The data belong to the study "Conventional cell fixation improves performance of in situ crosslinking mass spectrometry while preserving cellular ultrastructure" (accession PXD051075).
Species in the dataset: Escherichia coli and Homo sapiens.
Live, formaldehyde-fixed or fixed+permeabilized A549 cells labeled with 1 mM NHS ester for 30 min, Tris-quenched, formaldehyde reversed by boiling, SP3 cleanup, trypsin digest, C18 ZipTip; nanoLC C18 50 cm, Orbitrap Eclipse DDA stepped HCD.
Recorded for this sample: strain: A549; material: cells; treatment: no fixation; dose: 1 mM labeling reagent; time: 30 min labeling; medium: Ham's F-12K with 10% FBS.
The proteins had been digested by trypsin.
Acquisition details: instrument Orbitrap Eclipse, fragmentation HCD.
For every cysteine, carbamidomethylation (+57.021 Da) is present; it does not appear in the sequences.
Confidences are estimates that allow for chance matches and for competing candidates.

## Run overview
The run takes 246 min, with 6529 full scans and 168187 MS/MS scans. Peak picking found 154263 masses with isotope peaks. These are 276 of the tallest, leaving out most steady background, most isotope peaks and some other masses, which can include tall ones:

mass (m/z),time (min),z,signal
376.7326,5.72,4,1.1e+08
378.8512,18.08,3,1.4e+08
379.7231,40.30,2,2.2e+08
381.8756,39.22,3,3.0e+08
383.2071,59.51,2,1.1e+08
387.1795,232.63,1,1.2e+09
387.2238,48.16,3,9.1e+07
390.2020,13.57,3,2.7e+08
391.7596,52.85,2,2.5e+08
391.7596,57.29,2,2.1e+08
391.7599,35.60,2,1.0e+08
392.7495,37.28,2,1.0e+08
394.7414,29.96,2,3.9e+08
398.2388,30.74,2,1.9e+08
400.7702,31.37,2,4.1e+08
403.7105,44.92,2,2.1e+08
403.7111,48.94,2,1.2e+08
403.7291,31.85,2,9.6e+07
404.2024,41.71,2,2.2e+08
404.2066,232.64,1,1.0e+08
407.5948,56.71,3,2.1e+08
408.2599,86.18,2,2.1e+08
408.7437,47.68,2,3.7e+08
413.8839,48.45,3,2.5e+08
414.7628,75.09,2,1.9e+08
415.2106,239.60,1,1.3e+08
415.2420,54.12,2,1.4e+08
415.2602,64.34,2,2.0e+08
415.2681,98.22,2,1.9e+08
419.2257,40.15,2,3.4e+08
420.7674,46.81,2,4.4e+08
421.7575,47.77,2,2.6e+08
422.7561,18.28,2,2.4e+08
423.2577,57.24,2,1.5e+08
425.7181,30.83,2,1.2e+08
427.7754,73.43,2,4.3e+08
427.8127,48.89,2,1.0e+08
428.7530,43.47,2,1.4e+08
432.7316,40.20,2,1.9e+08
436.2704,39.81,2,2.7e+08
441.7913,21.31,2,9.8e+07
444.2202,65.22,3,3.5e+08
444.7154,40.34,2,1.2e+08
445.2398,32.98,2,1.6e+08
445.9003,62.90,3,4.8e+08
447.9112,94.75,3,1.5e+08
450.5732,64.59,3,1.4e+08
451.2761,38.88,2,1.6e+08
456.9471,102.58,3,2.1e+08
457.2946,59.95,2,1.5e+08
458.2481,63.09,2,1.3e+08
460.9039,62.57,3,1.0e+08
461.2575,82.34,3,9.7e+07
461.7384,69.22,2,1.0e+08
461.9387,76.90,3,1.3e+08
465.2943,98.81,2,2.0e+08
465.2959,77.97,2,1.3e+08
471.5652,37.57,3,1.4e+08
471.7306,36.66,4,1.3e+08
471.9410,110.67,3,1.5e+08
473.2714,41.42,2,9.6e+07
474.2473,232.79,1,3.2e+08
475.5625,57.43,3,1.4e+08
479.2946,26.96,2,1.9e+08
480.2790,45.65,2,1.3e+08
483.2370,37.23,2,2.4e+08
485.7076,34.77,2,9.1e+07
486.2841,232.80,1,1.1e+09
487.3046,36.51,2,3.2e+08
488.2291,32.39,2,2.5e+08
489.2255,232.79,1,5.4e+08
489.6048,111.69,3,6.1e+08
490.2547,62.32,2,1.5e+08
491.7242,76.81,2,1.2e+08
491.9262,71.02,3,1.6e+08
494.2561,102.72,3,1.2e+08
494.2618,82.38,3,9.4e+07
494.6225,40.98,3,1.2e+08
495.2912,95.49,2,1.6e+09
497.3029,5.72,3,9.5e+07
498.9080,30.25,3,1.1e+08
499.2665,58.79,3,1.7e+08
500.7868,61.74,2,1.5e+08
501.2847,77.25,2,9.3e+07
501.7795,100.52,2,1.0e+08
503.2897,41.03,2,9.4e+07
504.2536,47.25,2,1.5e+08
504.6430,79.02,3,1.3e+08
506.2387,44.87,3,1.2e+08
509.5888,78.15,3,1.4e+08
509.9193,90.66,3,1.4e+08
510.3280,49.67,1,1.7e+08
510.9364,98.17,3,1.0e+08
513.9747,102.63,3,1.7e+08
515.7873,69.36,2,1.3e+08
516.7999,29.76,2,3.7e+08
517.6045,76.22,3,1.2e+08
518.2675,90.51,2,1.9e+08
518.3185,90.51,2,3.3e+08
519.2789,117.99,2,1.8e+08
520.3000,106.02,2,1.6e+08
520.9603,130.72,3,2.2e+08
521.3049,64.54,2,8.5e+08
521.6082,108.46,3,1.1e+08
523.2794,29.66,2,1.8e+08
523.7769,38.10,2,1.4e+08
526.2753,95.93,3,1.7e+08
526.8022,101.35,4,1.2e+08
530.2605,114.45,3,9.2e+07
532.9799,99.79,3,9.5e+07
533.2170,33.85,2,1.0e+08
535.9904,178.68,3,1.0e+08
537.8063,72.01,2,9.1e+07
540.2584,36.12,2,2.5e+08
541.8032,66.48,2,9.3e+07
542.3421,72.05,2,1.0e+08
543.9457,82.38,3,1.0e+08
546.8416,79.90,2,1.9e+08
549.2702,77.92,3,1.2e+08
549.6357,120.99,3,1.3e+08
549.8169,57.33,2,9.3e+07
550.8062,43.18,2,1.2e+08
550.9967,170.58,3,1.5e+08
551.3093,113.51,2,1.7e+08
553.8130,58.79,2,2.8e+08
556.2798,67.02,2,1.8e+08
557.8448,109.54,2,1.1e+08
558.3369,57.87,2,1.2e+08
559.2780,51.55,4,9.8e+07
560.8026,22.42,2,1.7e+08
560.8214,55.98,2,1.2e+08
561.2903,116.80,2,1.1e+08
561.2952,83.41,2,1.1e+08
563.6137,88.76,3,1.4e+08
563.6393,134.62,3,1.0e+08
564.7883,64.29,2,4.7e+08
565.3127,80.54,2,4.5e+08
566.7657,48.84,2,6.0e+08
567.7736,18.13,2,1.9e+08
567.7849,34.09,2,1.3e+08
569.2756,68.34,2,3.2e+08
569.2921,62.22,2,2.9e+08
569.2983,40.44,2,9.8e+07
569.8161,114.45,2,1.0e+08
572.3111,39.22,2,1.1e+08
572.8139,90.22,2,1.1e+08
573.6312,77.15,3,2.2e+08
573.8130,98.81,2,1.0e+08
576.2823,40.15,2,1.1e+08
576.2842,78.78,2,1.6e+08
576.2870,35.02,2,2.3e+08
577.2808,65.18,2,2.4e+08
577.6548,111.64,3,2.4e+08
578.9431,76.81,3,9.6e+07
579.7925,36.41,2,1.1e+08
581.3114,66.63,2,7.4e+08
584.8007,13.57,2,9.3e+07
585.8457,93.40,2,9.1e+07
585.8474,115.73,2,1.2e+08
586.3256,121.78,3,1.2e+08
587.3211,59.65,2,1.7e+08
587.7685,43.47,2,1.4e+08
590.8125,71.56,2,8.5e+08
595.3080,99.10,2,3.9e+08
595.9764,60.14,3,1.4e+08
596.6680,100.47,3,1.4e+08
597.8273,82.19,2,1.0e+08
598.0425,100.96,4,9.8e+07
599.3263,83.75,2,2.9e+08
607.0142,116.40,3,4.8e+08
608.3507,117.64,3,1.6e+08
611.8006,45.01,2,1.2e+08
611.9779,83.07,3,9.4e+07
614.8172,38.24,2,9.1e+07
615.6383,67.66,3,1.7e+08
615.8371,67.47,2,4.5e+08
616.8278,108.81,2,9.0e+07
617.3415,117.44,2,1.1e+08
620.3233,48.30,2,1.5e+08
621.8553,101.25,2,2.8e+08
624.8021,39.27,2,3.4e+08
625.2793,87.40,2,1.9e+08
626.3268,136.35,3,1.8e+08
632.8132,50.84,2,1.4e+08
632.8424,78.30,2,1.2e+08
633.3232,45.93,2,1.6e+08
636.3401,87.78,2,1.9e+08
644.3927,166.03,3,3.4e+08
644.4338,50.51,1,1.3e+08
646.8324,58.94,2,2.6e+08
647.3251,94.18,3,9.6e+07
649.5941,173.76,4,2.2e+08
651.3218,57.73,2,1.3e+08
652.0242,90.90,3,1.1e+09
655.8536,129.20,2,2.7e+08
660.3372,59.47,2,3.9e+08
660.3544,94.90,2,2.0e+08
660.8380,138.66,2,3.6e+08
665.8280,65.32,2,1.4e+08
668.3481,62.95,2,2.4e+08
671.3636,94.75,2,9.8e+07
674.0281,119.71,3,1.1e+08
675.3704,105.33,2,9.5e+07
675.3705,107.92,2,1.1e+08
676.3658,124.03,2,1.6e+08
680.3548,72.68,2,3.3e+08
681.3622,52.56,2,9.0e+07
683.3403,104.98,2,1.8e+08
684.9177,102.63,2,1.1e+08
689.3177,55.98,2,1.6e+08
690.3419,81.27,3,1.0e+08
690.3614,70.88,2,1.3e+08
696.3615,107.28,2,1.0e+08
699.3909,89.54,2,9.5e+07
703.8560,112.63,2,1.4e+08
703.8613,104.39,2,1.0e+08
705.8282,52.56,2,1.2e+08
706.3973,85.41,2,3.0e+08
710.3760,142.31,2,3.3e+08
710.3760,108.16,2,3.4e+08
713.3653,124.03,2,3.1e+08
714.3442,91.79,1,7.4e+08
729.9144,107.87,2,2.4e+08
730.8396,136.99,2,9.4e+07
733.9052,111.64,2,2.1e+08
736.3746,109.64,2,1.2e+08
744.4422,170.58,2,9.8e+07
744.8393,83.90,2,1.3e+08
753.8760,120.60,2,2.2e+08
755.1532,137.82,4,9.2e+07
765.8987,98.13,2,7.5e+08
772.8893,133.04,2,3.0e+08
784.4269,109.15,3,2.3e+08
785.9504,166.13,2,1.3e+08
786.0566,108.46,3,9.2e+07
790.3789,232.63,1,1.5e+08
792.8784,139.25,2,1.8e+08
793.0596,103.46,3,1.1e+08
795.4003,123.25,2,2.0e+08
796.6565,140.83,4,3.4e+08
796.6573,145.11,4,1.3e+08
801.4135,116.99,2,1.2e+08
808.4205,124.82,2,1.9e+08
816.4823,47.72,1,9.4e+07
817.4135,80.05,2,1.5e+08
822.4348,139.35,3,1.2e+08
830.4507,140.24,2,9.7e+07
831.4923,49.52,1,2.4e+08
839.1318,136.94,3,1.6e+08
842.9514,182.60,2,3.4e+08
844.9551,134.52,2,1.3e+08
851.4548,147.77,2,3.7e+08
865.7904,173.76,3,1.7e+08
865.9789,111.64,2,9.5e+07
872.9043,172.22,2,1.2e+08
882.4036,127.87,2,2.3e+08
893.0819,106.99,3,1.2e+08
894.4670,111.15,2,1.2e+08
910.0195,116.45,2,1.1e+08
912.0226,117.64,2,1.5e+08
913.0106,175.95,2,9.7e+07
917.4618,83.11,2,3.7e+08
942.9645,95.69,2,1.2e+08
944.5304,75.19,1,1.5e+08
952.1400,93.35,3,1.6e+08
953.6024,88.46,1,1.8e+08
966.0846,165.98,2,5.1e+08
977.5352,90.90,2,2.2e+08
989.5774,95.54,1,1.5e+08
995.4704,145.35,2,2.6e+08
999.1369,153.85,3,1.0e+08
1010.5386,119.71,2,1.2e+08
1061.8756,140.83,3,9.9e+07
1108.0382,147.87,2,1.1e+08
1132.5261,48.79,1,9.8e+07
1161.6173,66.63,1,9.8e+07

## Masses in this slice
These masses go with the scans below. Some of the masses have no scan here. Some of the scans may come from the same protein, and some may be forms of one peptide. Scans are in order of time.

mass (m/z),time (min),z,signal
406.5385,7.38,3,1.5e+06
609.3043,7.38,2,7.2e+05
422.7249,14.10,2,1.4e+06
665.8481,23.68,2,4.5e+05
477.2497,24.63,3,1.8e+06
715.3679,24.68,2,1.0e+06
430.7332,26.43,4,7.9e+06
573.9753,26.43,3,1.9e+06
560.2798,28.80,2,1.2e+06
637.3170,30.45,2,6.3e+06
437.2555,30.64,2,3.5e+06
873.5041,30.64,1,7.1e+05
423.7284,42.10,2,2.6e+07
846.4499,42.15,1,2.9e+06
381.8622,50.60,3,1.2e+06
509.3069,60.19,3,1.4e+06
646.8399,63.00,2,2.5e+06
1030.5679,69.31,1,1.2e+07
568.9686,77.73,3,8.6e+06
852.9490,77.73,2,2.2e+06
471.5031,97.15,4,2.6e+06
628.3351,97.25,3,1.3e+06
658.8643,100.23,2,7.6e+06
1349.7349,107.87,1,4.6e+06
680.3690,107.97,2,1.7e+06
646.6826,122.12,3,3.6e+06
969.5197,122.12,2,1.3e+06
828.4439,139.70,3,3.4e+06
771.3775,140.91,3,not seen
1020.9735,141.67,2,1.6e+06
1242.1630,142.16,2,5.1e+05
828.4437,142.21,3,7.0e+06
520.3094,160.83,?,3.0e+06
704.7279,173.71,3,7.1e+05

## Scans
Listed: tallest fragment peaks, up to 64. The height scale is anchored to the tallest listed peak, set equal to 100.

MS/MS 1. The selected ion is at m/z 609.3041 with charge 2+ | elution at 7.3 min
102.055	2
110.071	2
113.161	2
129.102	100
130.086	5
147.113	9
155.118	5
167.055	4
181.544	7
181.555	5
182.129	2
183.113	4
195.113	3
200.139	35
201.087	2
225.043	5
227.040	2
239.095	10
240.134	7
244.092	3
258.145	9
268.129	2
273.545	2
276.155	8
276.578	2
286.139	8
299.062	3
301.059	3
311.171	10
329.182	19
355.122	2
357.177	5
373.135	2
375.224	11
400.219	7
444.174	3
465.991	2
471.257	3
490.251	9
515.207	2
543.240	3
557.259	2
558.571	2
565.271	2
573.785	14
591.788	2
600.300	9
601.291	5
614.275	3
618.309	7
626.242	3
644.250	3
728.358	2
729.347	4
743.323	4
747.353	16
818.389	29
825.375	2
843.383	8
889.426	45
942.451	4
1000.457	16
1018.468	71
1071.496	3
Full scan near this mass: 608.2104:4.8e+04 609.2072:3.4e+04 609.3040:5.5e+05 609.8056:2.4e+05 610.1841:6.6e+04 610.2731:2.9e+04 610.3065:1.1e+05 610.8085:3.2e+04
Interpreted peaks: y1 at 147.113; y2 at 276.155; y3 at 375.224; y4 at 490.251; y5 at 618.309; y6 at 747.353; y7 at 818.389; y8 at 889.426; y9 at 1018.468; y10++ at 573.785; b2 at 200.139; b3 at 329.182; b4 at 400.219; b5 at 471.257; b6 at 600.300; b7 at 728.358; b8 at 843.383; b9 at 942.451; b10 at 1071.496; y1-H2O at 129.102; y1-NH3 at 130.086; y2-H2O at 258.145; y6-H2O at 729.347; y9-H2O at 1000.457; y10-NH3++ at 565.271; b2-H2O at 182.129; b2-NH3 at 183.113; b3-H2O at 311.171; b8-H2O at 825.375; internal-EA at 201.087; internal-QD at 244.092; internal-EQD-H2O at 355.122; internal-EQD at 373.135; internal-AEQD at 444.174; imm(E) at 102.055
Ranking:
1) AKEAAEQDVEK - 99%
Protein: Large ribosomal subunit protein eL13 (RPL13, P26373)

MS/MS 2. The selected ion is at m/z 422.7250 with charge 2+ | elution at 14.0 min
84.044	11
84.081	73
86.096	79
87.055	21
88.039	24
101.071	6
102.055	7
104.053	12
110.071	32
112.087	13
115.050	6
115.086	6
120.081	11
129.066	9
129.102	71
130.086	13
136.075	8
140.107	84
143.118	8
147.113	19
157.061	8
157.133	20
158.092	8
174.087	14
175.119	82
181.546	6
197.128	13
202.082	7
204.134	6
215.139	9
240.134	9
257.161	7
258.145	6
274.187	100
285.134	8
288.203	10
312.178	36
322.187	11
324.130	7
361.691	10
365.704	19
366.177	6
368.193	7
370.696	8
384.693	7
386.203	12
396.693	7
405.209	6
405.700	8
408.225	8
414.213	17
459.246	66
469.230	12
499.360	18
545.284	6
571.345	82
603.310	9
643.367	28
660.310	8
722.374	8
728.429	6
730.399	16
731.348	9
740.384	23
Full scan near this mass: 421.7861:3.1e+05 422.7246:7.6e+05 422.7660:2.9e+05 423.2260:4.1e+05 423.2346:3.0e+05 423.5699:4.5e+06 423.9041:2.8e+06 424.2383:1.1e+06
Interpreted peaks: y1 at 175.119; y2 at 312.178; y3 at 459.246; y6 at 730.399; y6++ at 365.704; b4 at 386.203; y1-NH3 at 158.092; b4-H2O at 368.193; a1 at 87.055; precursor-NH3++ at 414.213; imm(L/I) at 86.096; imm(H) at 110.071; imm(R-NH3) at 112.087; imm(F) at 120.081
Ranking:
1) NIASFHR - 80%
2) TGNLFHR - 10%
More than one peptide fits the precursor and some of the fragments.
Protein: Ankyrin repeat domain-containing protein 27 (ANKRD27, Q96NW4), if the peptide is right
Probable second peptide in the scan: LADHFGGK [z=2] - y1 at 147.113; y2 at 204.134; y4 at 408.225; y5 at 545.284; y6 at 660.310; y7 at 731.348

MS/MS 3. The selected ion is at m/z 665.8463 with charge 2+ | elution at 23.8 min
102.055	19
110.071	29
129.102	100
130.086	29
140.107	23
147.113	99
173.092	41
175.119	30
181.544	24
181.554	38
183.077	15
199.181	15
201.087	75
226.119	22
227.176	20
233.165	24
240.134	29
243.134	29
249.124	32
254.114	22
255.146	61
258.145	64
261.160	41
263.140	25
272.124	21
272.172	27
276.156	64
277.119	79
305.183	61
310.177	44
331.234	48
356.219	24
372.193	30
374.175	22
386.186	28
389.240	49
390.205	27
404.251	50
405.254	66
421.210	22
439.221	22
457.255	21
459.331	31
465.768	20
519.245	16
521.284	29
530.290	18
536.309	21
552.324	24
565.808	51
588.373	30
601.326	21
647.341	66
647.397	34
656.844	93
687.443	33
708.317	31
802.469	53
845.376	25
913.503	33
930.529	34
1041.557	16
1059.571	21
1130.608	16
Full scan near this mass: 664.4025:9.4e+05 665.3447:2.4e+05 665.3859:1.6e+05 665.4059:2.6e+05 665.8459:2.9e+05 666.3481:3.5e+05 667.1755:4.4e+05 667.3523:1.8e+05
Interpreted peaks: y1 at 147.113; y2 at 331.234; y3 at 459.331; y4 at 588.373; y5 at 687.443; y6 at 802.469; y7 at 930.529; y7++ at 465.768; y8 at 1059.571; y8++ at 530.290; y9 at 1130.608; y9++ at 565.808; y10++ at 601.326; b2 at 201.087; b3 at 272.124; y1-H2O at 129.102; y1-NH3 at 130.086; y7-NH3 at 913.503; y7-NH3++ at 457.255; y8-H2O at 1041.557; y8-H2O++ at 521.284; b2-H2O at 183.077; b3-H2O at 254.114; a1 at 102.055; a2 at 173.092; precursor-H2O++ at 656.844
Ranking:
1) EAAEQDVEKK[Propionyl]K - 85%
Protein: Large ribosomal subunit protein eL13 (RPL13, P26373)

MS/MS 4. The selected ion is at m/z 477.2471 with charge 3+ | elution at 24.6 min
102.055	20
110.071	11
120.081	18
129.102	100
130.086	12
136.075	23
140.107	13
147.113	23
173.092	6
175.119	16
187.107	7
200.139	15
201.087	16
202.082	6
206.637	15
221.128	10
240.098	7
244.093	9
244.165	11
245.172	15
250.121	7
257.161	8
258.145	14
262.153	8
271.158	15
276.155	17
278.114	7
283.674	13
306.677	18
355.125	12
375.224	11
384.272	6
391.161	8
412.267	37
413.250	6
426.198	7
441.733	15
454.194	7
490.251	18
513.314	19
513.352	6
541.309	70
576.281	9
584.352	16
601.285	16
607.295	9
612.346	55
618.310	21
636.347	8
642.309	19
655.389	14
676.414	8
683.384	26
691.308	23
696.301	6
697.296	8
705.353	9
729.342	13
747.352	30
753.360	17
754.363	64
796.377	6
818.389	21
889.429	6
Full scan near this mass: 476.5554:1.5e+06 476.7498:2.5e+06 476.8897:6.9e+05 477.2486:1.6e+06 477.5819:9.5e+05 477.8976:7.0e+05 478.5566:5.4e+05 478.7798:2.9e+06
Against scan 1, the neutral mass is about 212.13 Da heavier. Recurring here: scan 1's y1, y2, y3, y4, y5, y6, y7 and y8. Moved by the same mass: that scan's b2 to 412.267 (b3 here), b3 to 541.309 (b4 here), b4 to 612.346 (b5 here), b5 to 683.384 (b6 here).
Interpreted peaks: y1 at 147.113; y2 at 276.155; y3 at 375.224; y4 at 490.251; y5 at 618.310; y6 at 747.352; y7 at 818.389; y8 at 889.429; b3 at 412.267; b3++ at 206.637; b4 at 541.309; b4++ at 271.158; b5 at 612.346; b5++ at 306.677; b6 at 683.384; b11++ at 642.309; y1-H2O at 129.102; y1-NH3 at 130.086; y2-H2O at 258.145; y5-NH3 at 601.285; y6-H2O at 729.342; b4-H2O++ at 262.153; a3 at 384.272; a4 at 513.314; a5 at 584.352; a6 at 655.389; internal-EA-CO at 173.092; internal-EA at 201.087; internal-QD at 244.093; imm(E) at 102.055
Ranking:
1) RAK[Propionyl]EAAEQDVEK - 90%
Protein: Large ribosomal subunit protein eL13 (RPL13, P26373)

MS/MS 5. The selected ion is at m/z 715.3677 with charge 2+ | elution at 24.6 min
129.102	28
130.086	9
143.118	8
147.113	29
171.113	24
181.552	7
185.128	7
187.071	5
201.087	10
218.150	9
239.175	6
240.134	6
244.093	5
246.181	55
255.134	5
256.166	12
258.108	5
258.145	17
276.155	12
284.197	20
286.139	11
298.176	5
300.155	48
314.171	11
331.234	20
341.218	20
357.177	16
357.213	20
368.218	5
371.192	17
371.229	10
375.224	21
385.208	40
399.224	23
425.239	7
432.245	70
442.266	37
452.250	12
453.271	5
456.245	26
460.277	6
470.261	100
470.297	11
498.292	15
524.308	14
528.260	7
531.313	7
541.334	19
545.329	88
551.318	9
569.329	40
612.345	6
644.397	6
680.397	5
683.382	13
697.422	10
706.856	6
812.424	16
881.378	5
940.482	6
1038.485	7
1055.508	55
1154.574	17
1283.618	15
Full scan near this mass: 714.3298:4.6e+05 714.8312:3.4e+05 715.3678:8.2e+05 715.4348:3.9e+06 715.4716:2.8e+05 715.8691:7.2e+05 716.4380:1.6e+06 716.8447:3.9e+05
The same neutral mass as scan 4, in a different charge state and at about the same time. Shared peaks include that scan's b5, b6, y1, y2 and y3.
Interpreted peaks: y1 at 147.113; y2 at 276.155; y3 at 375.224; b5 at 612.345; b6 at 683.382; b7 at 812.424; b8 at 940.482; b9 at 1055.508; b9++ at 528.260; b10 at 1154.574; b11 at 1283.618; y1-H2O at 129.102; y1-NH3 at 130.086; y2-H2O at 258.145; y3-H2O at 357.213; b9-NH3 at 1038.485; precursor-NH3++ at 706.856; internal-AK[Propionyl]E at 385.208; internal-AK[Propionyl]EA at 456.245
Ranking:
1) RAK[Propionyl]EAAEQDVEK - 90%
Protein: Large ribosomal subunit protein eL13 (RPL13, P26373)

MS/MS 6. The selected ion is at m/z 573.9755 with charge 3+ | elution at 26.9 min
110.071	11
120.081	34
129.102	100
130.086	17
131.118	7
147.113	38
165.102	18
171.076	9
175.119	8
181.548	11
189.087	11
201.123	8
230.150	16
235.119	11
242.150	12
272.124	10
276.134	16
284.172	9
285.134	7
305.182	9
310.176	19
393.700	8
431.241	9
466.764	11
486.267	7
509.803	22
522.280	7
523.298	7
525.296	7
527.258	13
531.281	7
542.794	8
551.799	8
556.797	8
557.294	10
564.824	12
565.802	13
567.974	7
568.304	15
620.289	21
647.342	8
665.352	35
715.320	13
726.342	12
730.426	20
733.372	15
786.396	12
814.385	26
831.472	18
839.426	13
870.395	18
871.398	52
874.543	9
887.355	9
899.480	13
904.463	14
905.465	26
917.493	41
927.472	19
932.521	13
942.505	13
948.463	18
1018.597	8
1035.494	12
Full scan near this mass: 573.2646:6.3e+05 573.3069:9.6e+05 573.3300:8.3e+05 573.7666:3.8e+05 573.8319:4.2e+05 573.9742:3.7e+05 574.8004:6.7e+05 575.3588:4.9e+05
Interpreted peaks: y1 at 147.113; y2 at 284.172; y3 at 431.241; y4 at 568.304; y5 at 665.352; b5 at 527.258; b7 at 715.320; b8 at 814.385; b9 at 927.472; y1-H2O at 129.102; y1-NH3 at 130.086; a8 at 786.396; a9 at 899.480; precursor-H2O+++ at 567.974; imm(H) at 110.071; imm(F) at 120.081
Ranking:
1) APSRN[Deamidated]GMVLKPHFHK - 95%
Protein: Large ribosomal subunit protein eL13 (RPL13, P26373)

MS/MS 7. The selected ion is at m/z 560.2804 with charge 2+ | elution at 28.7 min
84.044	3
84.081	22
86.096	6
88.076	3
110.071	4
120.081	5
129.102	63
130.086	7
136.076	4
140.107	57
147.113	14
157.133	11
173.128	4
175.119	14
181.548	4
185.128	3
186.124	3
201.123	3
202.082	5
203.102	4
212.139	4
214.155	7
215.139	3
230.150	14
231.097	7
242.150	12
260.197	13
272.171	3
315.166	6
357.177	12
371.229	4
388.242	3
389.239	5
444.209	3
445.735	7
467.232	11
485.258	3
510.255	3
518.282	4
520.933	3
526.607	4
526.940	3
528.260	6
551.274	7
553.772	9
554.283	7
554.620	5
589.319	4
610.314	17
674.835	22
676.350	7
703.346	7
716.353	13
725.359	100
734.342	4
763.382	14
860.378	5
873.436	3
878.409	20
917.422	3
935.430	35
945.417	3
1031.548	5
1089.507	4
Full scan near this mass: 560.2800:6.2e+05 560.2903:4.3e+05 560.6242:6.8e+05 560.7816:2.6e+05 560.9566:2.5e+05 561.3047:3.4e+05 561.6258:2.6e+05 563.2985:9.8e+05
Interpreted peaks: y1 at 147.113; y2 at 260.197; y3 at 389.239; y4 at 518.282; y5 at 589.319; y6 at 676.350; y7 at 763.382; y8 at 878.409; y9 at 935.430; b2 at 242.150; b3 at 357.177; b4 at 444.209; y1-H2O at 129.102; y1-NH3 at 130.086; y3-H2O at 371.229; y9-H2O at 917.422; a1 at 157.133; a2 at 214.155; precursor-H2O++ at 551.274; imm(E-H2O) at 84.044; imm(K-NH3) at 84.081; imm(L/I) at 86.096
Ranking:
1) K[Propionyl]GDSSAEELK - 85%
Protein: Large ribosomal subunit protein eL13 (RPL13, P26373)

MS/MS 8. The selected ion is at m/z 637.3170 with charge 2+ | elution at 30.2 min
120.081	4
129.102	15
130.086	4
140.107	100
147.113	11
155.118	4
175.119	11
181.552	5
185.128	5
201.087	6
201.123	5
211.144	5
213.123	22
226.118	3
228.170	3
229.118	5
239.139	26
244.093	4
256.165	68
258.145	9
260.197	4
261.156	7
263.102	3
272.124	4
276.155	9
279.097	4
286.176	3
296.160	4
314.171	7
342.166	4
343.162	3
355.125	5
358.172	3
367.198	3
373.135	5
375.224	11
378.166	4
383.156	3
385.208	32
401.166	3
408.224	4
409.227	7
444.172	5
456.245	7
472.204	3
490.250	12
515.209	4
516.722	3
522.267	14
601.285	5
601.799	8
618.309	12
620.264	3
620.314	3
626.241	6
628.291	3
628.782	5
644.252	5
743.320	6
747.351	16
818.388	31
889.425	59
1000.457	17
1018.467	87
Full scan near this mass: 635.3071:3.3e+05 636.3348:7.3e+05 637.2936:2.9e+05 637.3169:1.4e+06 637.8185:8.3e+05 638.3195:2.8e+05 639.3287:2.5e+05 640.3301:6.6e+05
Compared with scan 1, the neutral mass is about 56.03 Da heavier. Shared peaks include scan 1's y2, y3, y4, y5, y6, y7, y8 and y9. Moved by the same mass, divided by the ion's charge: scan 1's b2 to 256.165, b3 to 385.208, b4 to 456.245, y10++ to 601.799.
Interpreted peaks: y1 at 147.113; y2 at 276.155; y3 at 375.224; y4 at 490.250; y5 at 618.309; y6 at 747.351; y7 at 818.388; y8 at 889.425; y9 at 1018.467; y10++ at 601.799; b2 at 256.165; b3 at 385.208; b4 at 456.245; y1-H2O at 129.102; y1-NH3 at 130.086; y2-H2O at 258.145; y5-NH3 at 601.285; y9-H2O at 1000.457; b2-NH3 at 239.139; b3-H2O at 367.198; a2 at 228.170; internal-EA at 201.087; internal-VE-CO at 201.123; internal-VE at 229.118; internal-QD at 244.093; internal-EAA at 272.124; internal-K[Propionyl]E-CO at 286.176; internal-K[Propionyl]E-H2O at 296.160; internal-K[Propionyl]E at 314.171; internal-QDV at 343.162; internal-EQD-H2O at 355.125; internal-EQD at 373.135; internal-EAAE at 401.166; internal-AEQD at 444.172; internal-EQDV at 472.204
Ranking:
1) AK[Propionyl]EAAEQDVEK - 90%
Protein: Large ribosomal subunit protein eL13 (RPL13, P26373)

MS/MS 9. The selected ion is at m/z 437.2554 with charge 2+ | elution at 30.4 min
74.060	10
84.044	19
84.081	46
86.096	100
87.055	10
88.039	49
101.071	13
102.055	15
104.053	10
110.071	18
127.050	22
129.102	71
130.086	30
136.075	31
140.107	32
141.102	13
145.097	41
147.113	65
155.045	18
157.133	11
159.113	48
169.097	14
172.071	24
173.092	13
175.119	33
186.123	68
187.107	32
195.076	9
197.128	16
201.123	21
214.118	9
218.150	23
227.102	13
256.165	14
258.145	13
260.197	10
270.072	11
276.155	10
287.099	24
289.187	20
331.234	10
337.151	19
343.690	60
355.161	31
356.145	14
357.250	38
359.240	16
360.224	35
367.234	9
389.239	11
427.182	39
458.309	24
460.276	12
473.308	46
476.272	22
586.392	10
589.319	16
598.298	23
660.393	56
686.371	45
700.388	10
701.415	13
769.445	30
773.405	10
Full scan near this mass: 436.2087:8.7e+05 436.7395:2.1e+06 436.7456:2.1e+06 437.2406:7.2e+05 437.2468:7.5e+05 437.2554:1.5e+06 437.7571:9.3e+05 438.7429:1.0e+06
Interpreted peaks: y1 at 147.113; y2 at 276.155; y3 at 389.239; y4 at 476.272; y5 at 660.393; b2 at 214.118; y1-H2O at 129.102; y1-NH3 at 130.086; y2-H2O at 258.145; a1 at 87.055; a2 at 186.123; imm(E-H2O) at 84.044; imm(K-NH3) at 84.081; imm(L/I) at 86.096; imm(E) at 102.055
Ranking:
1) NVK[Propionyl]SLEK - 90%
Protein: Small ribosomal subunit protein uS10 (RPS20, P60866)

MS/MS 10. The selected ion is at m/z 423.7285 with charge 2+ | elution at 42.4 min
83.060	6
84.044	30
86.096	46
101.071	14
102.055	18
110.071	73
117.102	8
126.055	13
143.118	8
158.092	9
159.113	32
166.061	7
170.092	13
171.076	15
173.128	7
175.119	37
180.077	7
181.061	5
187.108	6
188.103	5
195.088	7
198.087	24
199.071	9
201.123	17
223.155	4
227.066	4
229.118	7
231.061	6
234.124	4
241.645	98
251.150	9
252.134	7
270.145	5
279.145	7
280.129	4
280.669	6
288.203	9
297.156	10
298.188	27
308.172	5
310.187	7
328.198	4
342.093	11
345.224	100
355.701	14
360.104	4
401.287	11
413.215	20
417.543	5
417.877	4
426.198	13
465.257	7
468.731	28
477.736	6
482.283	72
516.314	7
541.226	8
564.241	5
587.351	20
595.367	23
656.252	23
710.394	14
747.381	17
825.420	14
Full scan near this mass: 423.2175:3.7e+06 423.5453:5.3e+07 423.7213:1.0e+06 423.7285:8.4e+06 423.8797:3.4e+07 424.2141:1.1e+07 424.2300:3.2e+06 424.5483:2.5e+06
Interpreted peaks: y1 at 175.119; y2 at 288.203; y3 at 401.287; y4 at 516.314; y5 at 587.351; y6 at 747.381; y1-NH3 at 158.092; imm(L/I) at 86.096
Ranking:
1) VCADLIR - 90%
Protein: Small ribosomal subunit protein uS10 (RPS20, P60866)

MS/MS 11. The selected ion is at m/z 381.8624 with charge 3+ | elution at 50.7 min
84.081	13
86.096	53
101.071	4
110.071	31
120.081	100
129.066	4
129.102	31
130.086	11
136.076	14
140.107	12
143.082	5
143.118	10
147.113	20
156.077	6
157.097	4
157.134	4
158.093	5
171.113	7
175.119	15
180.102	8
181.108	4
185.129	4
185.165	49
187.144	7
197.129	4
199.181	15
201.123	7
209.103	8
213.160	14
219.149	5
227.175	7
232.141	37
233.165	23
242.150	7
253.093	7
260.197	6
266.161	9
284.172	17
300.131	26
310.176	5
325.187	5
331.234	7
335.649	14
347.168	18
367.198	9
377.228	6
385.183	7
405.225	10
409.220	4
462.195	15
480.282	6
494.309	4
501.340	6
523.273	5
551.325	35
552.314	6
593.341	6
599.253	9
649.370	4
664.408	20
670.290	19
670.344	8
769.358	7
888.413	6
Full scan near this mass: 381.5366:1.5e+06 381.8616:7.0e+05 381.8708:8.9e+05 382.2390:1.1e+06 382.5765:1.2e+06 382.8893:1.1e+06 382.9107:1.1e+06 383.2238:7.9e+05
Interpreted peaks: y1 at 156.077; y4 at 523.273; y5 at 670.344; y7 at 888.413; b2 at 157.097; b4-H2O at 325.187; a2 at 129.102; imm(H) at 110.071; imm(F) at 120.081
Ranking:
1) VGVSMFNRPH - 98%
Protein: Transmembrane protein 14C (TMEM14C, Q9P0S9)
Probable second peptide in the scan: FLIVAHDDGR [z=3] - y1 at 175.119; y2 at 232.141; y3 at 347.168; y4 at 462.195; y5 at 599.253; y6 at 670.290; y7 at 769.358

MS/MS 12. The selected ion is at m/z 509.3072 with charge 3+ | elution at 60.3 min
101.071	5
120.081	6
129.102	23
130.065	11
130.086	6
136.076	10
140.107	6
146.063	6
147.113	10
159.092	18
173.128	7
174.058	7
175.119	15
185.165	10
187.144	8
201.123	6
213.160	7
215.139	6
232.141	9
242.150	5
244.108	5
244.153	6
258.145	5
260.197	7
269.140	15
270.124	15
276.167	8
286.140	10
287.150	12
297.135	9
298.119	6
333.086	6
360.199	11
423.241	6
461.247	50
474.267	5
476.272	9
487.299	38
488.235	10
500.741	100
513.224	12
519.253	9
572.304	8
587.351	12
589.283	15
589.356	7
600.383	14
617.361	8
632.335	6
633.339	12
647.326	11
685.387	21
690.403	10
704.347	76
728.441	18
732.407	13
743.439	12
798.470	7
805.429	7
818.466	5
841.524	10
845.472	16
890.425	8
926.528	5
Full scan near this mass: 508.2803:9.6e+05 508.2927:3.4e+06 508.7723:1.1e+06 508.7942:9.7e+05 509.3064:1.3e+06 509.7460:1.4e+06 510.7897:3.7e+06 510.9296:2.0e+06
Interpreted peaks: y1 at 175.119; y4 at 487.299; y4++ at 244.153; y5 at 600.383; y6 at 728.441; y7 at 841.524; b6 at 572.304; b7 at 685.387; b8 at 798.470; b9 at 926.528; y13-H2O++ at 690.403; imm(Q) at 101.071
Ranking:
1) KVN[Deamidated]GTAIIQLPSKR - 85%
Protein: Large ribosomal subunit protein uL2m (MRPL2, Q5T653)

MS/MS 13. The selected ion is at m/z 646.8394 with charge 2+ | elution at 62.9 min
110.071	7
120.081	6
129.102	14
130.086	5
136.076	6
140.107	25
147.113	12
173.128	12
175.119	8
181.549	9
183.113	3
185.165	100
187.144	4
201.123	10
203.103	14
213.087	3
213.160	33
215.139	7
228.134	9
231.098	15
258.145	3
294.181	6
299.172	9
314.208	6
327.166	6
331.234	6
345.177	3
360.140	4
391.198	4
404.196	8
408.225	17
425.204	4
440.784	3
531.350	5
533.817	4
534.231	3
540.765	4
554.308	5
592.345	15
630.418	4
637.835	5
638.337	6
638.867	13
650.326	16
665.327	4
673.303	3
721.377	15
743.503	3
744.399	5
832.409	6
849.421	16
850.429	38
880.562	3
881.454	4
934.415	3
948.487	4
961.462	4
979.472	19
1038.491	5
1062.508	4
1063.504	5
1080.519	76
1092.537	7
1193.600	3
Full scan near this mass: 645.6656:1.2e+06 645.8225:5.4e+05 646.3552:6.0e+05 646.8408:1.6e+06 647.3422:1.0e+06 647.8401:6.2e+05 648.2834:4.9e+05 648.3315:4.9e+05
Interpreted peaks: y1 at 147.113; y2 at 294.181; y3 at 408.225; y4 at 592.345; y6 at 850.429; y7 at 979.472; y8 at 1080.519; y8++ at 540.765; y9 at 1193.600; b2 at 213.160; b3 at 314.208; y1-H2O at 129.102; y1-NH3 at 130.086; y3-NH3 at 391.198; y7-H2O at 961.462; y8-H2O at 1062.508; y8-NH3 at 1063.504; a2 at 185.165; precursor-H2O++ at 637.835; internal-IT-CO at 187.144; internal-TE-CO at 203.103; internal-TE-H2O at 213.087; internal-IT at 215.139; internal-TE at 231.098; internal-K[Propionyl]N at 299.172; internal-TEE at 360.140; imm(F) at 120.081; precursor-H2O++ 13C at 638.337
Ranking:
1) VITEEEK[Propionyl]NFK - 90%
Protein: Large ribosomal subunit protein eL13 (RPL13, P26373)

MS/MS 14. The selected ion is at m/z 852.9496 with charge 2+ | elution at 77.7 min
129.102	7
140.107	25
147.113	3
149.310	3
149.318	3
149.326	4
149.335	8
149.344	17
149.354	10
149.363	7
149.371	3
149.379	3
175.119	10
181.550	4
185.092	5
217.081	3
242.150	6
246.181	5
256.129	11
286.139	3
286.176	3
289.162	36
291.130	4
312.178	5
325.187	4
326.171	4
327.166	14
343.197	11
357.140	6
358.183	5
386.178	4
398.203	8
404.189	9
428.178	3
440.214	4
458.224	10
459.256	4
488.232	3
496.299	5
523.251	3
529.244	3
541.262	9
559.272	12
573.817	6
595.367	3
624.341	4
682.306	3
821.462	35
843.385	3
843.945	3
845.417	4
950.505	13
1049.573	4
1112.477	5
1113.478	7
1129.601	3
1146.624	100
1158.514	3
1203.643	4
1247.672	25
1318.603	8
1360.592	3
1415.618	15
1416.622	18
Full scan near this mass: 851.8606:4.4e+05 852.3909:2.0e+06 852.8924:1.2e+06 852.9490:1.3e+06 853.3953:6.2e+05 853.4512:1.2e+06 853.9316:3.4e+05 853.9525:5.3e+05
Interpreted peaks: y1 at 175.119; y2 at 312.178; y4 at 496.299; y5 at 595.367; y7 at 821.462; y8 at 950.505; y9 at 1049.573; y10 at 1146.624; y10++ at 573.817; y11 at 1247.672; y11++ at 624.341; b2 at 217.081; b4 at 458.224; b5 at 559.272; y10-NH3 at 1129.601; b4-H2O at 440.214; b5-H2O at 541.262; precursor-H2O++ at 843.945; internal-GK[Propionyl] at 242.150; internal-K[Propionyl]T at 286.176; internal-TGK[Propionyl]-H2O at 325.187; internal-PVE at 326.171; internal-TGK[Propionyl] at 343.197
Ranking:
1) DTGK[Propionyl]TPVEPEVAIHR - 90%
Protein: Small ribosomal subunit protein uS10 (RPS20, P60866)

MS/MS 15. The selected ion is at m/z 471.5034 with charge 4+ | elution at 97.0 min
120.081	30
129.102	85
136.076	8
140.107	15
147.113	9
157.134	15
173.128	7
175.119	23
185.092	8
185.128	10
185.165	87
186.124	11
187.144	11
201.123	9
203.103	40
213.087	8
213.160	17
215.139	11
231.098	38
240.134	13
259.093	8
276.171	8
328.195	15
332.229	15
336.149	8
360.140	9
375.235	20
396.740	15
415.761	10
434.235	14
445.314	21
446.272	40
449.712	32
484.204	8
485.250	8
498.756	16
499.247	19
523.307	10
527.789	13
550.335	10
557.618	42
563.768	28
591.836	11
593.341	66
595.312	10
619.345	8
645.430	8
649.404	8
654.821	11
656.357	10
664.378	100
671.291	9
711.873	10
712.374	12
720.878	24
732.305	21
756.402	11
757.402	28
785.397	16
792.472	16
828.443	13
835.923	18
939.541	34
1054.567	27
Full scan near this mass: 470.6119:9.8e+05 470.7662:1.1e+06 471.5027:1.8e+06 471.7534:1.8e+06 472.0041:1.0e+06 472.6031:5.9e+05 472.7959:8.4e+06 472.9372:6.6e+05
Interpreted peaks: y1 at 175.119; y3 at 375.235; y4 at 446.272; y5 at 593.341; y6 at 664.378; y7 at 792.472; y7++ at 396.740; y8 at 939.541; y9 at 1054.567; y9++ at 527.789; y10++ at 591.836; y11++ at 656.357; y12++ at 720.878; y13++ at 785.397; y14++ at 835.923; y14+++ at 557.618; y15+++ at 595.312; b2 at 213.160; y12-H2O++ at 711.873; a2 at 185.165; internal-SL-CO at 173.128; internal-IT-CO at 187.144; internal-SL at 201.123; internal-TE-CO at 203.103; internal-TE-H2O at 213.087; internal-IT at 215.139; internal-TE at 231.098; internal-EE at 259.093; internal-FK at 276.171; internal-TEE at 360.140; imm(F) at 120.081; y12-H2O++ 13C at 712.374
Ranking:
1) VITEEEKN[Deamidated]FKAFASLR - 99%
Protein: Large ribosomal subunit protein eL13 (RPL13, P26373)

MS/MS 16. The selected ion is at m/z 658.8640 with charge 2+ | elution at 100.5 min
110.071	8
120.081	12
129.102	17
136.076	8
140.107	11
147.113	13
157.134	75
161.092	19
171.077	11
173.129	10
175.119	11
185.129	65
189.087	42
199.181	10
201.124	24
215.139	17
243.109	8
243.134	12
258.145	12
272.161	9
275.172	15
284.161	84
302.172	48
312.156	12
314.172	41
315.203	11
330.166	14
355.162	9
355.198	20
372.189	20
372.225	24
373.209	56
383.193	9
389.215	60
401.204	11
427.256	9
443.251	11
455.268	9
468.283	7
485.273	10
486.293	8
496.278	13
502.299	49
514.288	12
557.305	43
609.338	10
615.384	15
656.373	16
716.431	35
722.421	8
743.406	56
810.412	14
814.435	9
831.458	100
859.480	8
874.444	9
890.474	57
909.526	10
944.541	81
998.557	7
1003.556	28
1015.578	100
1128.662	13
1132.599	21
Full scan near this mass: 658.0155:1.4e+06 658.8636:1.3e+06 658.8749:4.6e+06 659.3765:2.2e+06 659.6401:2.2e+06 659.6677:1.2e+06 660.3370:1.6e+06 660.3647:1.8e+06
Interpreted peaks: y1 at 147.113; y3 at 315.203; y4 at 372.225; y6 at 557.305; y7 at 656.373; y8 at 743.406; y9 at 890.474; y10 at 1003.556; y11 at 1132.599; b2 at 185.129; b3 at 314.172; b4 at 427.256; y1-H2O at 129.102; y2-NH3 at 201.124; y4-NH3 at 355.198; a2 at 157.134; internal-GQG at 243.109; internal-SVGQ at 372.189; imm(F) at 120.081
Ranking:
1) AIELFSVGQGPAK - 99%
Protein: Glycylpeptide N-tetradecanoyltransferase 1 (NMT1, P30419)
Probable second peptide in the scan: TSIAIDTIINQK [z=2] - b2 at 189.087; y2 at 275.172; b3 at 302.172; b4 at 373.209; y3 at 389.215; b5 at 486.293; y4 at 502.299; y5 at 615.384; y6 at 716.431; y7 at 831.458; y8 at 944.541; y9 at 1015.578; y10 at 1128.662

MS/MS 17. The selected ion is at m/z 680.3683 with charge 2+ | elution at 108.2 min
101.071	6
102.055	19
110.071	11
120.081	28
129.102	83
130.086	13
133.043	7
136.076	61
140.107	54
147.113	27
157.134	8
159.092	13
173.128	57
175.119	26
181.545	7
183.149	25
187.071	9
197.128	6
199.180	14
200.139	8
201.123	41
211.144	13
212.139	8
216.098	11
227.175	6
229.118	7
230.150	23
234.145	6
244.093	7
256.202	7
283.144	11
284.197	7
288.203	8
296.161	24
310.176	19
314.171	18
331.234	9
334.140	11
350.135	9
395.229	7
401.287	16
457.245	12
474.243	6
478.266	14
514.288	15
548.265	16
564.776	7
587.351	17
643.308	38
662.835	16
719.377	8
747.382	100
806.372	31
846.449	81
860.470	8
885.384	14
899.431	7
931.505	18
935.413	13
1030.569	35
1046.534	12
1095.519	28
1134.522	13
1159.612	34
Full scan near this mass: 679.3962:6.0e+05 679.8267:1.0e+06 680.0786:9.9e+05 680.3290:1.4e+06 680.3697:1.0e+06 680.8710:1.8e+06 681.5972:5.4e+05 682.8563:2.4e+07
Relative to scan 10, this peptide measures about 513.28 Da heavier. Shared peaks include scan 10's y1, y2, y3, y5 and y6.
Interpreted peaks: y1 at 175.119; y2 at 288.203; y3 at 401.287; y5 at 587.351; y6 at 747.382; y7 at 846.449; y8 at 1030.569; y9 at 1159.612; b2 at 201.123; b4 at 514.288; a2 at 173.128; imm(E) at 102.055; imm(C(cam)) at 133.043
Ranking:
1) SLEK[Propionyl]VCADLIR - 90%
Protein: Small ribosomal subunit protein uS10 (RPS20, P60866)

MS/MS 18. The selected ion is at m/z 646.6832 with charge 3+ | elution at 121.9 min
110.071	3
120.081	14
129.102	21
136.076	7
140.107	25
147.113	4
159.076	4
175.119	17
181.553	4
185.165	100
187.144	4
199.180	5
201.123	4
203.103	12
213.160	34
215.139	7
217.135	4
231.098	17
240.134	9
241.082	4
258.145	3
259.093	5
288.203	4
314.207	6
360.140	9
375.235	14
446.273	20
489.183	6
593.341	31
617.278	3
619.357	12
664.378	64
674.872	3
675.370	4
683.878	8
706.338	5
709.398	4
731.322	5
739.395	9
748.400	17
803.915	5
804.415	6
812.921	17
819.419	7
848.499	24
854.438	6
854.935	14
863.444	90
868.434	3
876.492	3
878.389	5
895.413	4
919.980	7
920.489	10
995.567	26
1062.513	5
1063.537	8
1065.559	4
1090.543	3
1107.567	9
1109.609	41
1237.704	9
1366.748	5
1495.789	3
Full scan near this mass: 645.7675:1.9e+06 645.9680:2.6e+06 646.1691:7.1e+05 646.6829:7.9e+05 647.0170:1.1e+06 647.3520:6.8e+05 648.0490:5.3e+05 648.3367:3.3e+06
Against scan 13, this peptide measures about 645.36 Da heavier. The peaks in common include that scan's b2 and b3. Moved by the same mass, divided by the ion's charge: that scan's y4 to 1237.704 (y10 here), y6 to 1495.789 (y12 here), y8++ to 863.444 (y14++ here).
Interpreted peaks: y1 at 175.119; y2 at 288.203; y3 at 375.235; y4 at 446.273; y5 at 593.341; y6 at 664.378; y7 at 848.499; y8 at 995.567; y9 at 1109.609; y10 at 1237.704; y10++ at 619.357; y11 at 1366.748; y11++ at 683.878; y12 at 1495.789; y12++ at 748.400; y13++ at 812.921; y14++ at 863.444; y15++ at 919.980; b2 at 213.160; b3 at 314.207; b9 at 1090.543; y11-H2O++ at 674.872; y11-NH3++ at 675.370; y12-H2O++ at 739.395; y13-H2O++ at 803.915; y14-H2O++ at 854.438; y14-NH3++ at 854.935; a2 at 185.165; internal-AS at 159.076; internal-IT-CO at 187.144; internal-SL at 201.123; internal-TE-CO at 203.103; internal-IT at 215.139; internal-TE at 231.098; internal-EK-H2O at 240.134; internal-EE-H2O at 241.082; internal-EK at 258.145; internal-EE at 259.093; internal-TEE at 360.140; internal-TEEE at 489.183; imm(F) at 120.081; y13-H2O++ 13C at 804.415; y15++ 13C at 920.489
Ranking:
1) VITEEEKNFK[Propionyl]AFASLR - 90%
Protein: Large ribosomal subunit protein eL13 (RPL13, P26373)

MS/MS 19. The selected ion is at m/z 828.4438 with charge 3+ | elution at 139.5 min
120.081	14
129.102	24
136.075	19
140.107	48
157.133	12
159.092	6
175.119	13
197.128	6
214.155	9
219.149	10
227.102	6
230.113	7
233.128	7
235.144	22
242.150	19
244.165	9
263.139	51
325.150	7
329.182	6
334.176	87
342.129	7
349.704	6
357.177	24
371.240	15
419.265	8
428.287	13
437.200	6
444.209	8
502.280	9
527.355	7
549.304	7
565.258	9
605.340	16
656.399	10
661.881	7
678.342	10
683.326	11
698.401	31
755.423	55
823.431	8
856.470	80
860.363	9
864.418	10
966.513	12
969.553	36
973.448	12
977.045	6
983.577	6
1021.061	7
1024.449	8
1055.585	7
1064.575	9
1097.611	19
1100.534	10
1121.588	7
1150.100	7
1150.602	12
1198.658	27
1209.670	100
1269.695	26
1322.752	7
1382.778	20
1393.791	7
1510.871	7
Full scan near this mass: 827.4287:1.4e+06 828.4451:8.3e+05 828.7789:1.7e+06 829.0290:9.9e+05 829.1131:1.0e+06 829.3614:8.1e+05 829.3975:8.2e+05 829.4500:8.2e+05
Compared with scan 7, the neutral mass is about 1363.76 Da heavier. Shared peaks include that scan's b2, b3 and b4. Shifted by that mass: scan 7's y1 to 1510.871 (y14 here).
Interpreted peaks: y1 at 175.119; y3 at 371.240; y4 at 502.280; y6 at 698.401; y6++ at 349.704; y7 at 755.423; y8 at 856.470; y9 at 969.553; y10 at 1097.611; y10++ at 549.304; y11 at 1198.658; y12 at 1269.695; y13 at 1382.778; y14 at 1510.871; y18++ at 977.045; y21++ at 1121.588; y22++ at 1150.100; b2 at 242.150; b3 at 357.177; b4 at 444.209; b8 at 860.363; b9 at 973.448; a1 at 157.133; a2 at 214.155; a3 at 329.182; internal-PV at 197.128; internal-TQ at 230.113; y22++ 13C at 1150.602
Ranking:
1) K[Propionyl]GDSSAEELKLATQLTGPVMPVR - 85%
2) [Propionyl]-KGDSSAEELKLATQLTGPVMPVR - 5%
Same sequence; the site is what is uncertain.
Protein: Large ribosomal subunit protein eL13 (RPL13, P26373)

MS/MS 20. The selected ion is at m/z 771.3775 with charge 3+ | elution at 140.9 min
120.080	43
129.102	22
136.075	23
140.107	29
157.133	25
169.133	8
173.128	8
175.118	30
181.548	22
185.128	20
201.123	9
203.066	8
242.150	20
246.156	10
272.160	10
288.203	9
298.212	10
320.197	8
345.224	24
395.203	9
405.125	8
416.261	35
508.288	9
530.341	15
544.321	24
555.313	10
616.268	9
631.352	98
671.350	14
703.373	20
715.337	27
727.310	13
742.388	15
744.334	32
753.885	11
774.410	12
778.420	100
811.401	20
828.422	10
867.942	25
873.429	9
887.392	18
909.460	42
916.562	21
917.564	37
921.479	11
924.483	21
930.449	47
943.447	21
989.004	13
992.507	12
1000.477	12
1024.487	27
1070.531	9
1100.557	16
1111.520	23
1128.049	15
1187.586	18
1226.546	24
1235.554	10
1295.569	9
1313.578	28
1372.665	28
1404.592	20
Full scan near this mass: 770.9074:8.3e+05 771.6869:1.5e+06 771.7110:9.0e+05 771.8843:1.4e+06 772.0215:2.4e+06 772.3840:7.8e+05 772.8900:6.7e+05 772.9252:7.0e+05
Interpreted peaks: y1 at 175.118; y3 at 395.203; y4 at 508.288; y5 at 671.350; y6 at 742.388; y7 at 873.429; y8 at 930.449; y10 at 1100.557; y11 at 1187.586; y13 at 1372.665; b7 at 744.334; b7-NH3 at 727.310; a1 at 157.133; imm(Y) at 136.075
Ranking:
1) K[Propionyl]AADMGNPVGQSGLGMAYLYGR - 60%
2) [Propionyl]-KAADMGNPVGQSGLGMAYLYGR - 25%
Same sequence; the site is what is uncertain.
Protein: Protein sel-1 homolog 1 (SEL1L, Q9UBV2)

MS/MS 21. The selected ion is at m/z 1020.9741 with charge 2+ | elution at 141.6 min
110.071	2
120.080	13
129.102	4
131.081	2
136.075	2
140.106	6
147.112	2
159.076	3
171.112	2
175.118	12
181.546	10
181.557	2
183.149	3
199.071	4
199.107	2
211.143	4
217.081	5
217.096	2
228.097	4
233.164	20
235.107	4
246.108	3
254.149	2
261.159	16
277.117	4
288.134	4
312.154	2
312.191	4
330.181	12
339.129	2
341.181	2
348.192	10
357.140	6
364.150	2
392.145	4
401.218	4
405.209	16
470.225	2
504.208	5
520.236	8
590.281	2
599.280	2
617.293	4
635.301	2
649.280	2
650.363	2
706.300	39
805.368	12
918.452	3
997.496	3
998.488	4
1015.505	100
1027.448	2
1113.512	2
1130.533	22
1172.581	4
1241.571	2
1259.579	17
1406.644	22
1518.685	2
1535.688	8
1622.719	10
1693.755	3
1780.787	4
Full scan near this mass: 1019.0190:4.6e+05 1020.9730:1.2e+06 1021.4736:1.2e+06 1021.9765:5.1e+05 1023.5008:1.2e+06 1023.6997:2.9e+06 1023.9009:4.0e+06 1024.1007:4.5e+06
Interpreted peaks: y1 at 175.118; y3 at 405.209; y4 at 520.236; y5 at 649.280; y6 at 706.300; y7 at 805.368; y8 at 918.452; y9 at 1015.505; y10 at 1130.533; y11 at 1259.579; y12 at 1406.644; y13 at 1535.688; y14 at 1622.719; y15 at 1693.755; y16 at 1780.787; b2 at 261.159; b3 at 348.192; b6 at 635.301; y9-H2O at 997.496; y9-NH3 at 998.488; y10-NH3 at 1113.512; y11-H2O at 1241.571; b3-H2O at 330.181; b4-H2O at 401.218; b6-H2O at 617.293; a2 at 233.164; internal-SA-CO at 131.081; internal-SA at 159.076; internal-PL-CO at 183.149; internal-SE-H2O at 199.071; internal-PL at 211.143; internal-SE at 217.081; internal-FS-H2O at 217.096; internal-SAS-H2O at 228.097; internal-FS at 235.107; internal-SAS at 246.108; internal-EF at 277.117; internal-SEF at 364.150; internal-FED at 392.145; imm(F) at 120.080
Ranking:
1) LFSASEFEDPLVGEDTER - 99%
Protein: Squalene synthase (FDFT1, P37268)

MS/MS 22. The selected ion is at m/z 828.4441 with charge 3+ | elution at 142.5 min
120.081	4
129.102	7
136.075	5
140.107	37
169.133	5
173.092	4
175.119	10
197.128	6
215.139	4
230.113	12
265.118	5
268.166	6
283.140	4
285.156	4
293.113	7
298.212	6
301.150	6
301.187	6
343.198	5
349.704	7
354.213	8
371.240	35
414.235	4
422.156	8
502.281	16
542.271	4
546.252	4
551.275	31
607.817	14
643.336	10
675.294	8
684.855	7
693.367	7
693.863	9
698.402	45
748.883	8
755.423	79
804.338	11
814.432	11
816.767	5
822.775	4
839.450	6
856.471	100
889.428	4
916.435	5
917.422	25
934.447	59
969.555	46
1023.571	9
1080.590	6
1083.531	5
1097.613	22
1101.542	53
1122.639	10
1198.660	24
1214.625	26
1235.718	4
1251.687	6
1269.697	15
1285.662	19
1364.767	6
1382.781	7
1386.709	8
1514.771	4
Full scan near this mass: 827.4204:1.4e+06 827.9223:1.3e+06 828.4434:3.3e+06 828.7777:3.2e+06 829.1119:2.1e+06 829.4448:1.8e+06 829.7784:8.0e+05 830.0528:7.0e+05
The same precursor as scan 19, but 3 min later. A modification may sit on another residue here, which would move the fragments between the two sites. Recurring here: that scan's y6++, y7, y8, y9, y10, y11, y12 and y13.
Interpreted peaks: y1 at 175.119; y3 at 371.240; y4 at 502.281; y6 at 698.402; y6++ at 349.704; y7 at 755.423; y8 at 856.471; y9 at 969.555; y10 at 1097.613; y11 at 1198.660; y12 at 1269.697; y13 at 1382.781; b3 at 301.150; b6 at 546.252; b7 at 675.294; b8 at 804.338; b9 at 917.422; b10 at 1101.542; b10++ at 551.275; b11 at 1214.625; b11++ at 607.817; b12 at 1285.662; b12++ at 643.336; b13 at 1386.709; b13++ at 693.863; b14 at 1514.771; b15++ at 814.432; y3-NH3 at 354.213; y8-NH3 at 839.450; y10-NH3 at 1080.590; y12-H2O at 1251.687; y13-H2O at 1364.767; b3-H2O at 283.140; b6-NH3++ at 265.118; b10-H2O at 1083.531; b10-H2O++ at 542.271; b13-H2O++ at 684.855; b14-H2O++ at 748.883; a9 at 889.428; precursor-NH3+++ at 822.775; internal-PV-CO at 169.133; internal-AT at 173.092; internal-PV at 197.128; internal-LT at 215.139; internal-TQ at 230.113; internal-LK[Propionyl] at 298.212; internal-TQL at 343.198; internal-LATQ at 414.235
Ranking:
1) KGDSSAEELK[Propionyl]LATQLTGPVMPVR - 90%
Protein: Large ribosomal subunit protein eL13 (RPL13, P26373)

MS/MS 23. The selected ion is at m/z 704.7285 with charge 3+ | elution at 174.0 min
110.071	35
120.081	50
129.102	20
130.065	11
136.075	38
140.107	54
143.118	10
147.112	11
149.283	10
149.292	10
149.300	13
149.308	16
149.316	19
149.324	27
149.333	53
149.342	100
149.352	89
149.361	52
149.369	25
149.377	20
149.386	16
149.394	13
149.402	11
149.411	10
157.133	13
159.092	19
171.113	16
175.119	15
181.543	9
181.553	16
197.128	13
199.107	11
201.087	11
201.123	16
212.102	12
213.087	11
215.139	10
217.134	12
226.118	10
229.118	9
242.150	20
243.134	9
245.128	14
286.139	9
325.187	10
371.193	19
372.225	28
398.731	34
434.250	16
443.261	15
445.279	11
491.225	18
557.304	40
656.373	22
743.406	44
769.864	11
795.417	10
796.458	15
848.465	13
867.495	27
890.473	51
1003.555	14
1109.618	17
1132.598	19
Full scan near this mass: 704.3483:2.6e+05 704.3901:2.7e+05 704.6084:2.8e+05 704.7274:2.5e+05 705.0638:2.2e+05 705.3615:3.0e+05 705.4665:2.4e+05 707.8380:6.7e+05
Compared with scan 16, this peptide measures about 795.45 Da heavier. The peaks in common include scan 16's y1, y4, y6, y7, y8, y9, y10 and y11. Shifted by that mass: scan 16's b3 to 1109.618 (b9 here).
Interpreted peaks: y1 at 147.112; y4 at 372.225; y6 at 557.304; y7 at 656.373; y8 at 743.406; y9 at 890.473; y10 at 1003.555; y11 at 1132.598; b2 at 242.150; b3 at 371.193; b6 at 796.458; b6++ at 398.731; b7 at 867.495; b7++ at 434.250; b9 at 1109.618; y1-H2O at 129.102; y2-NH3 at 201.123; internal-GPA at 226.118; imm(F) at 120.081
Ranking:
1) IQEIQK[Propionyl]AIELFSVGQGPAK - 90%
Protein: Glycylpeptide N-tetradecanoyltransferase 1 (NMT1, P30419)

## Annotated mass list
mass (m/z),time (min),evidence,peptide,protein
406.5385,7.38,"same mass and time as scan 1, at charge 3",AKEAAEQDVEK,RPL13
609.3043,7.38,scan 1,AKEAAEQDVEK,RPL13
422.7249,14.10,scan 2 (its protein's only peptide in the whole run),NIASFHR (uncertain),"ANKRD27, if the peptide is right (rests on one peptide)"
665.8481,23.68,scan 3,EAAEQDVEKK[Propionyl]K,RPL13
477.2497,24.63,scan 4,RAK[Propionyl]EAAEQDVEK,RPL13
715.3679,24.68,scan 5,RAK[Propionyl]EAAEQDVEK,RPL13
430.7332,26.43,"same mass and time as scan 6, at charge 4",APSRN[Deamidated]GMVLKPHFHK,RPL13
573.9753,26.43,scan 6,APSRN[Deamidated]GMVLKPHFHK,RPL13
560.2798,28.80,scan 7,K[Propionyl]GDSSAEELK,RPL13
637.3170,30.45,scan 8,AK[Propionyl]EAAEQDVEK,RPL13
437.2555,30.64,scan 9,NVK[Propionyl]SLEK,RPS20
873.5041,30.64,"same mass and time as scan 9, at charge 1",NVK[Propionyl]SLEK,RPS20
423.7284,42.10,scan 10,VCADLIR,RPS20
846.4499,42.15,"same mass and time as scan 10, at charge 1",VCADLIR,RPS20
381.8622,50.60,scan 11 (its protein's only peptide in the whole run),VGVSMFNRPH,TMEM14C (rests on one peptide)
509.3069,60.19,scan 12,KVN[Deamidated]GTAIIQLPSKR,MRPL2
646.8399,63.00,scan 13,VITEEEK[Propionyl]NFK,RPL13
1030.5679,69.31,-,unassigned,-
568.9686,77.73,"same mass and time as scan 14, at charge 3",DTGK[Propionyl]TPVEPEVAIHR,RPS20
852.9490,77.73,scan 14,DTGK[Propionyl]TPVEPEVAIHR,RPS20
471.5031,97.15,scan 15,VITEEEKN[Deamidated]FKAFASLR,RPL13
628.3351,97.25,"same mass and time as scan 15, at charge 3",VITEEEKN[Deamidated]FKAFASLR,RPL13
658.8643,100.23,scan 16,AIELFSVGQGPAK,NMT1
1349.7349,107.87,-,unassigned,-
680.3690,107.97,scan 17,SLEK[Propionyl]VCADLIR,RPS20
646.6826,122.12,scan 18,VITEEEKNFK[Propionyl]AFASLR,RPL13
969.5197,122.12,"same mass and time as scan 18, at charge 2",VITEEEKNFK[Propionyl]AFASLR,RPL13
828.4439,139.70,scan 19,K[Propionyl]GDSSAEELKLATQLTGPVMPVR (site uncertain),RPL13
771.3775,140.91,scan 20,K[Propionyl]AADMGNPVGQSGLGMAYLYGR (site uncertain),SEL1L
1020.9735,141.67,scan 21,LFSASEFEDPLVGEDTER,FDFT1
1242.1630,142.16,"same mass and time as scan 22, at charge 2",KGDSSAEELK[Propionyl]LATQLTGPVMPVR,RPL13
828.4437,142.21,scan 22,KGDSSAEELK[Propionyl]LATQLTGPVMPVR,RPL13
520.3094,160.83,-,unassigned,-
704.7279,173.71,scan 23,IQEIQK[Propionyl]AIELFSVGQGPAK,NMT1

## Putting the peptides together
- Scans 1, 3, 4, 5, 6, 7, 8, 13, 15, 18, 19 and 22: 8 peptides of Large ribosomal subunit protein eL13 (RPL13, P26373). These scans cover residues 2-16, 136-158, 168-183 and 198-211 of its 211 residues.
- Scans 9, 10, 14 and 17: 4 peptides of Small ribosomal subunit protein uS10 (RPS20, P60866). These scans cover residues 5-19 and 28-41 of its 119 residues.
- Scans 16 and 23: 2 peptides of Glycylpeptide N-tetradecanoyltransferase 1 (NMT1, P30419). These scans cover residues 89-107 of its 496 residues.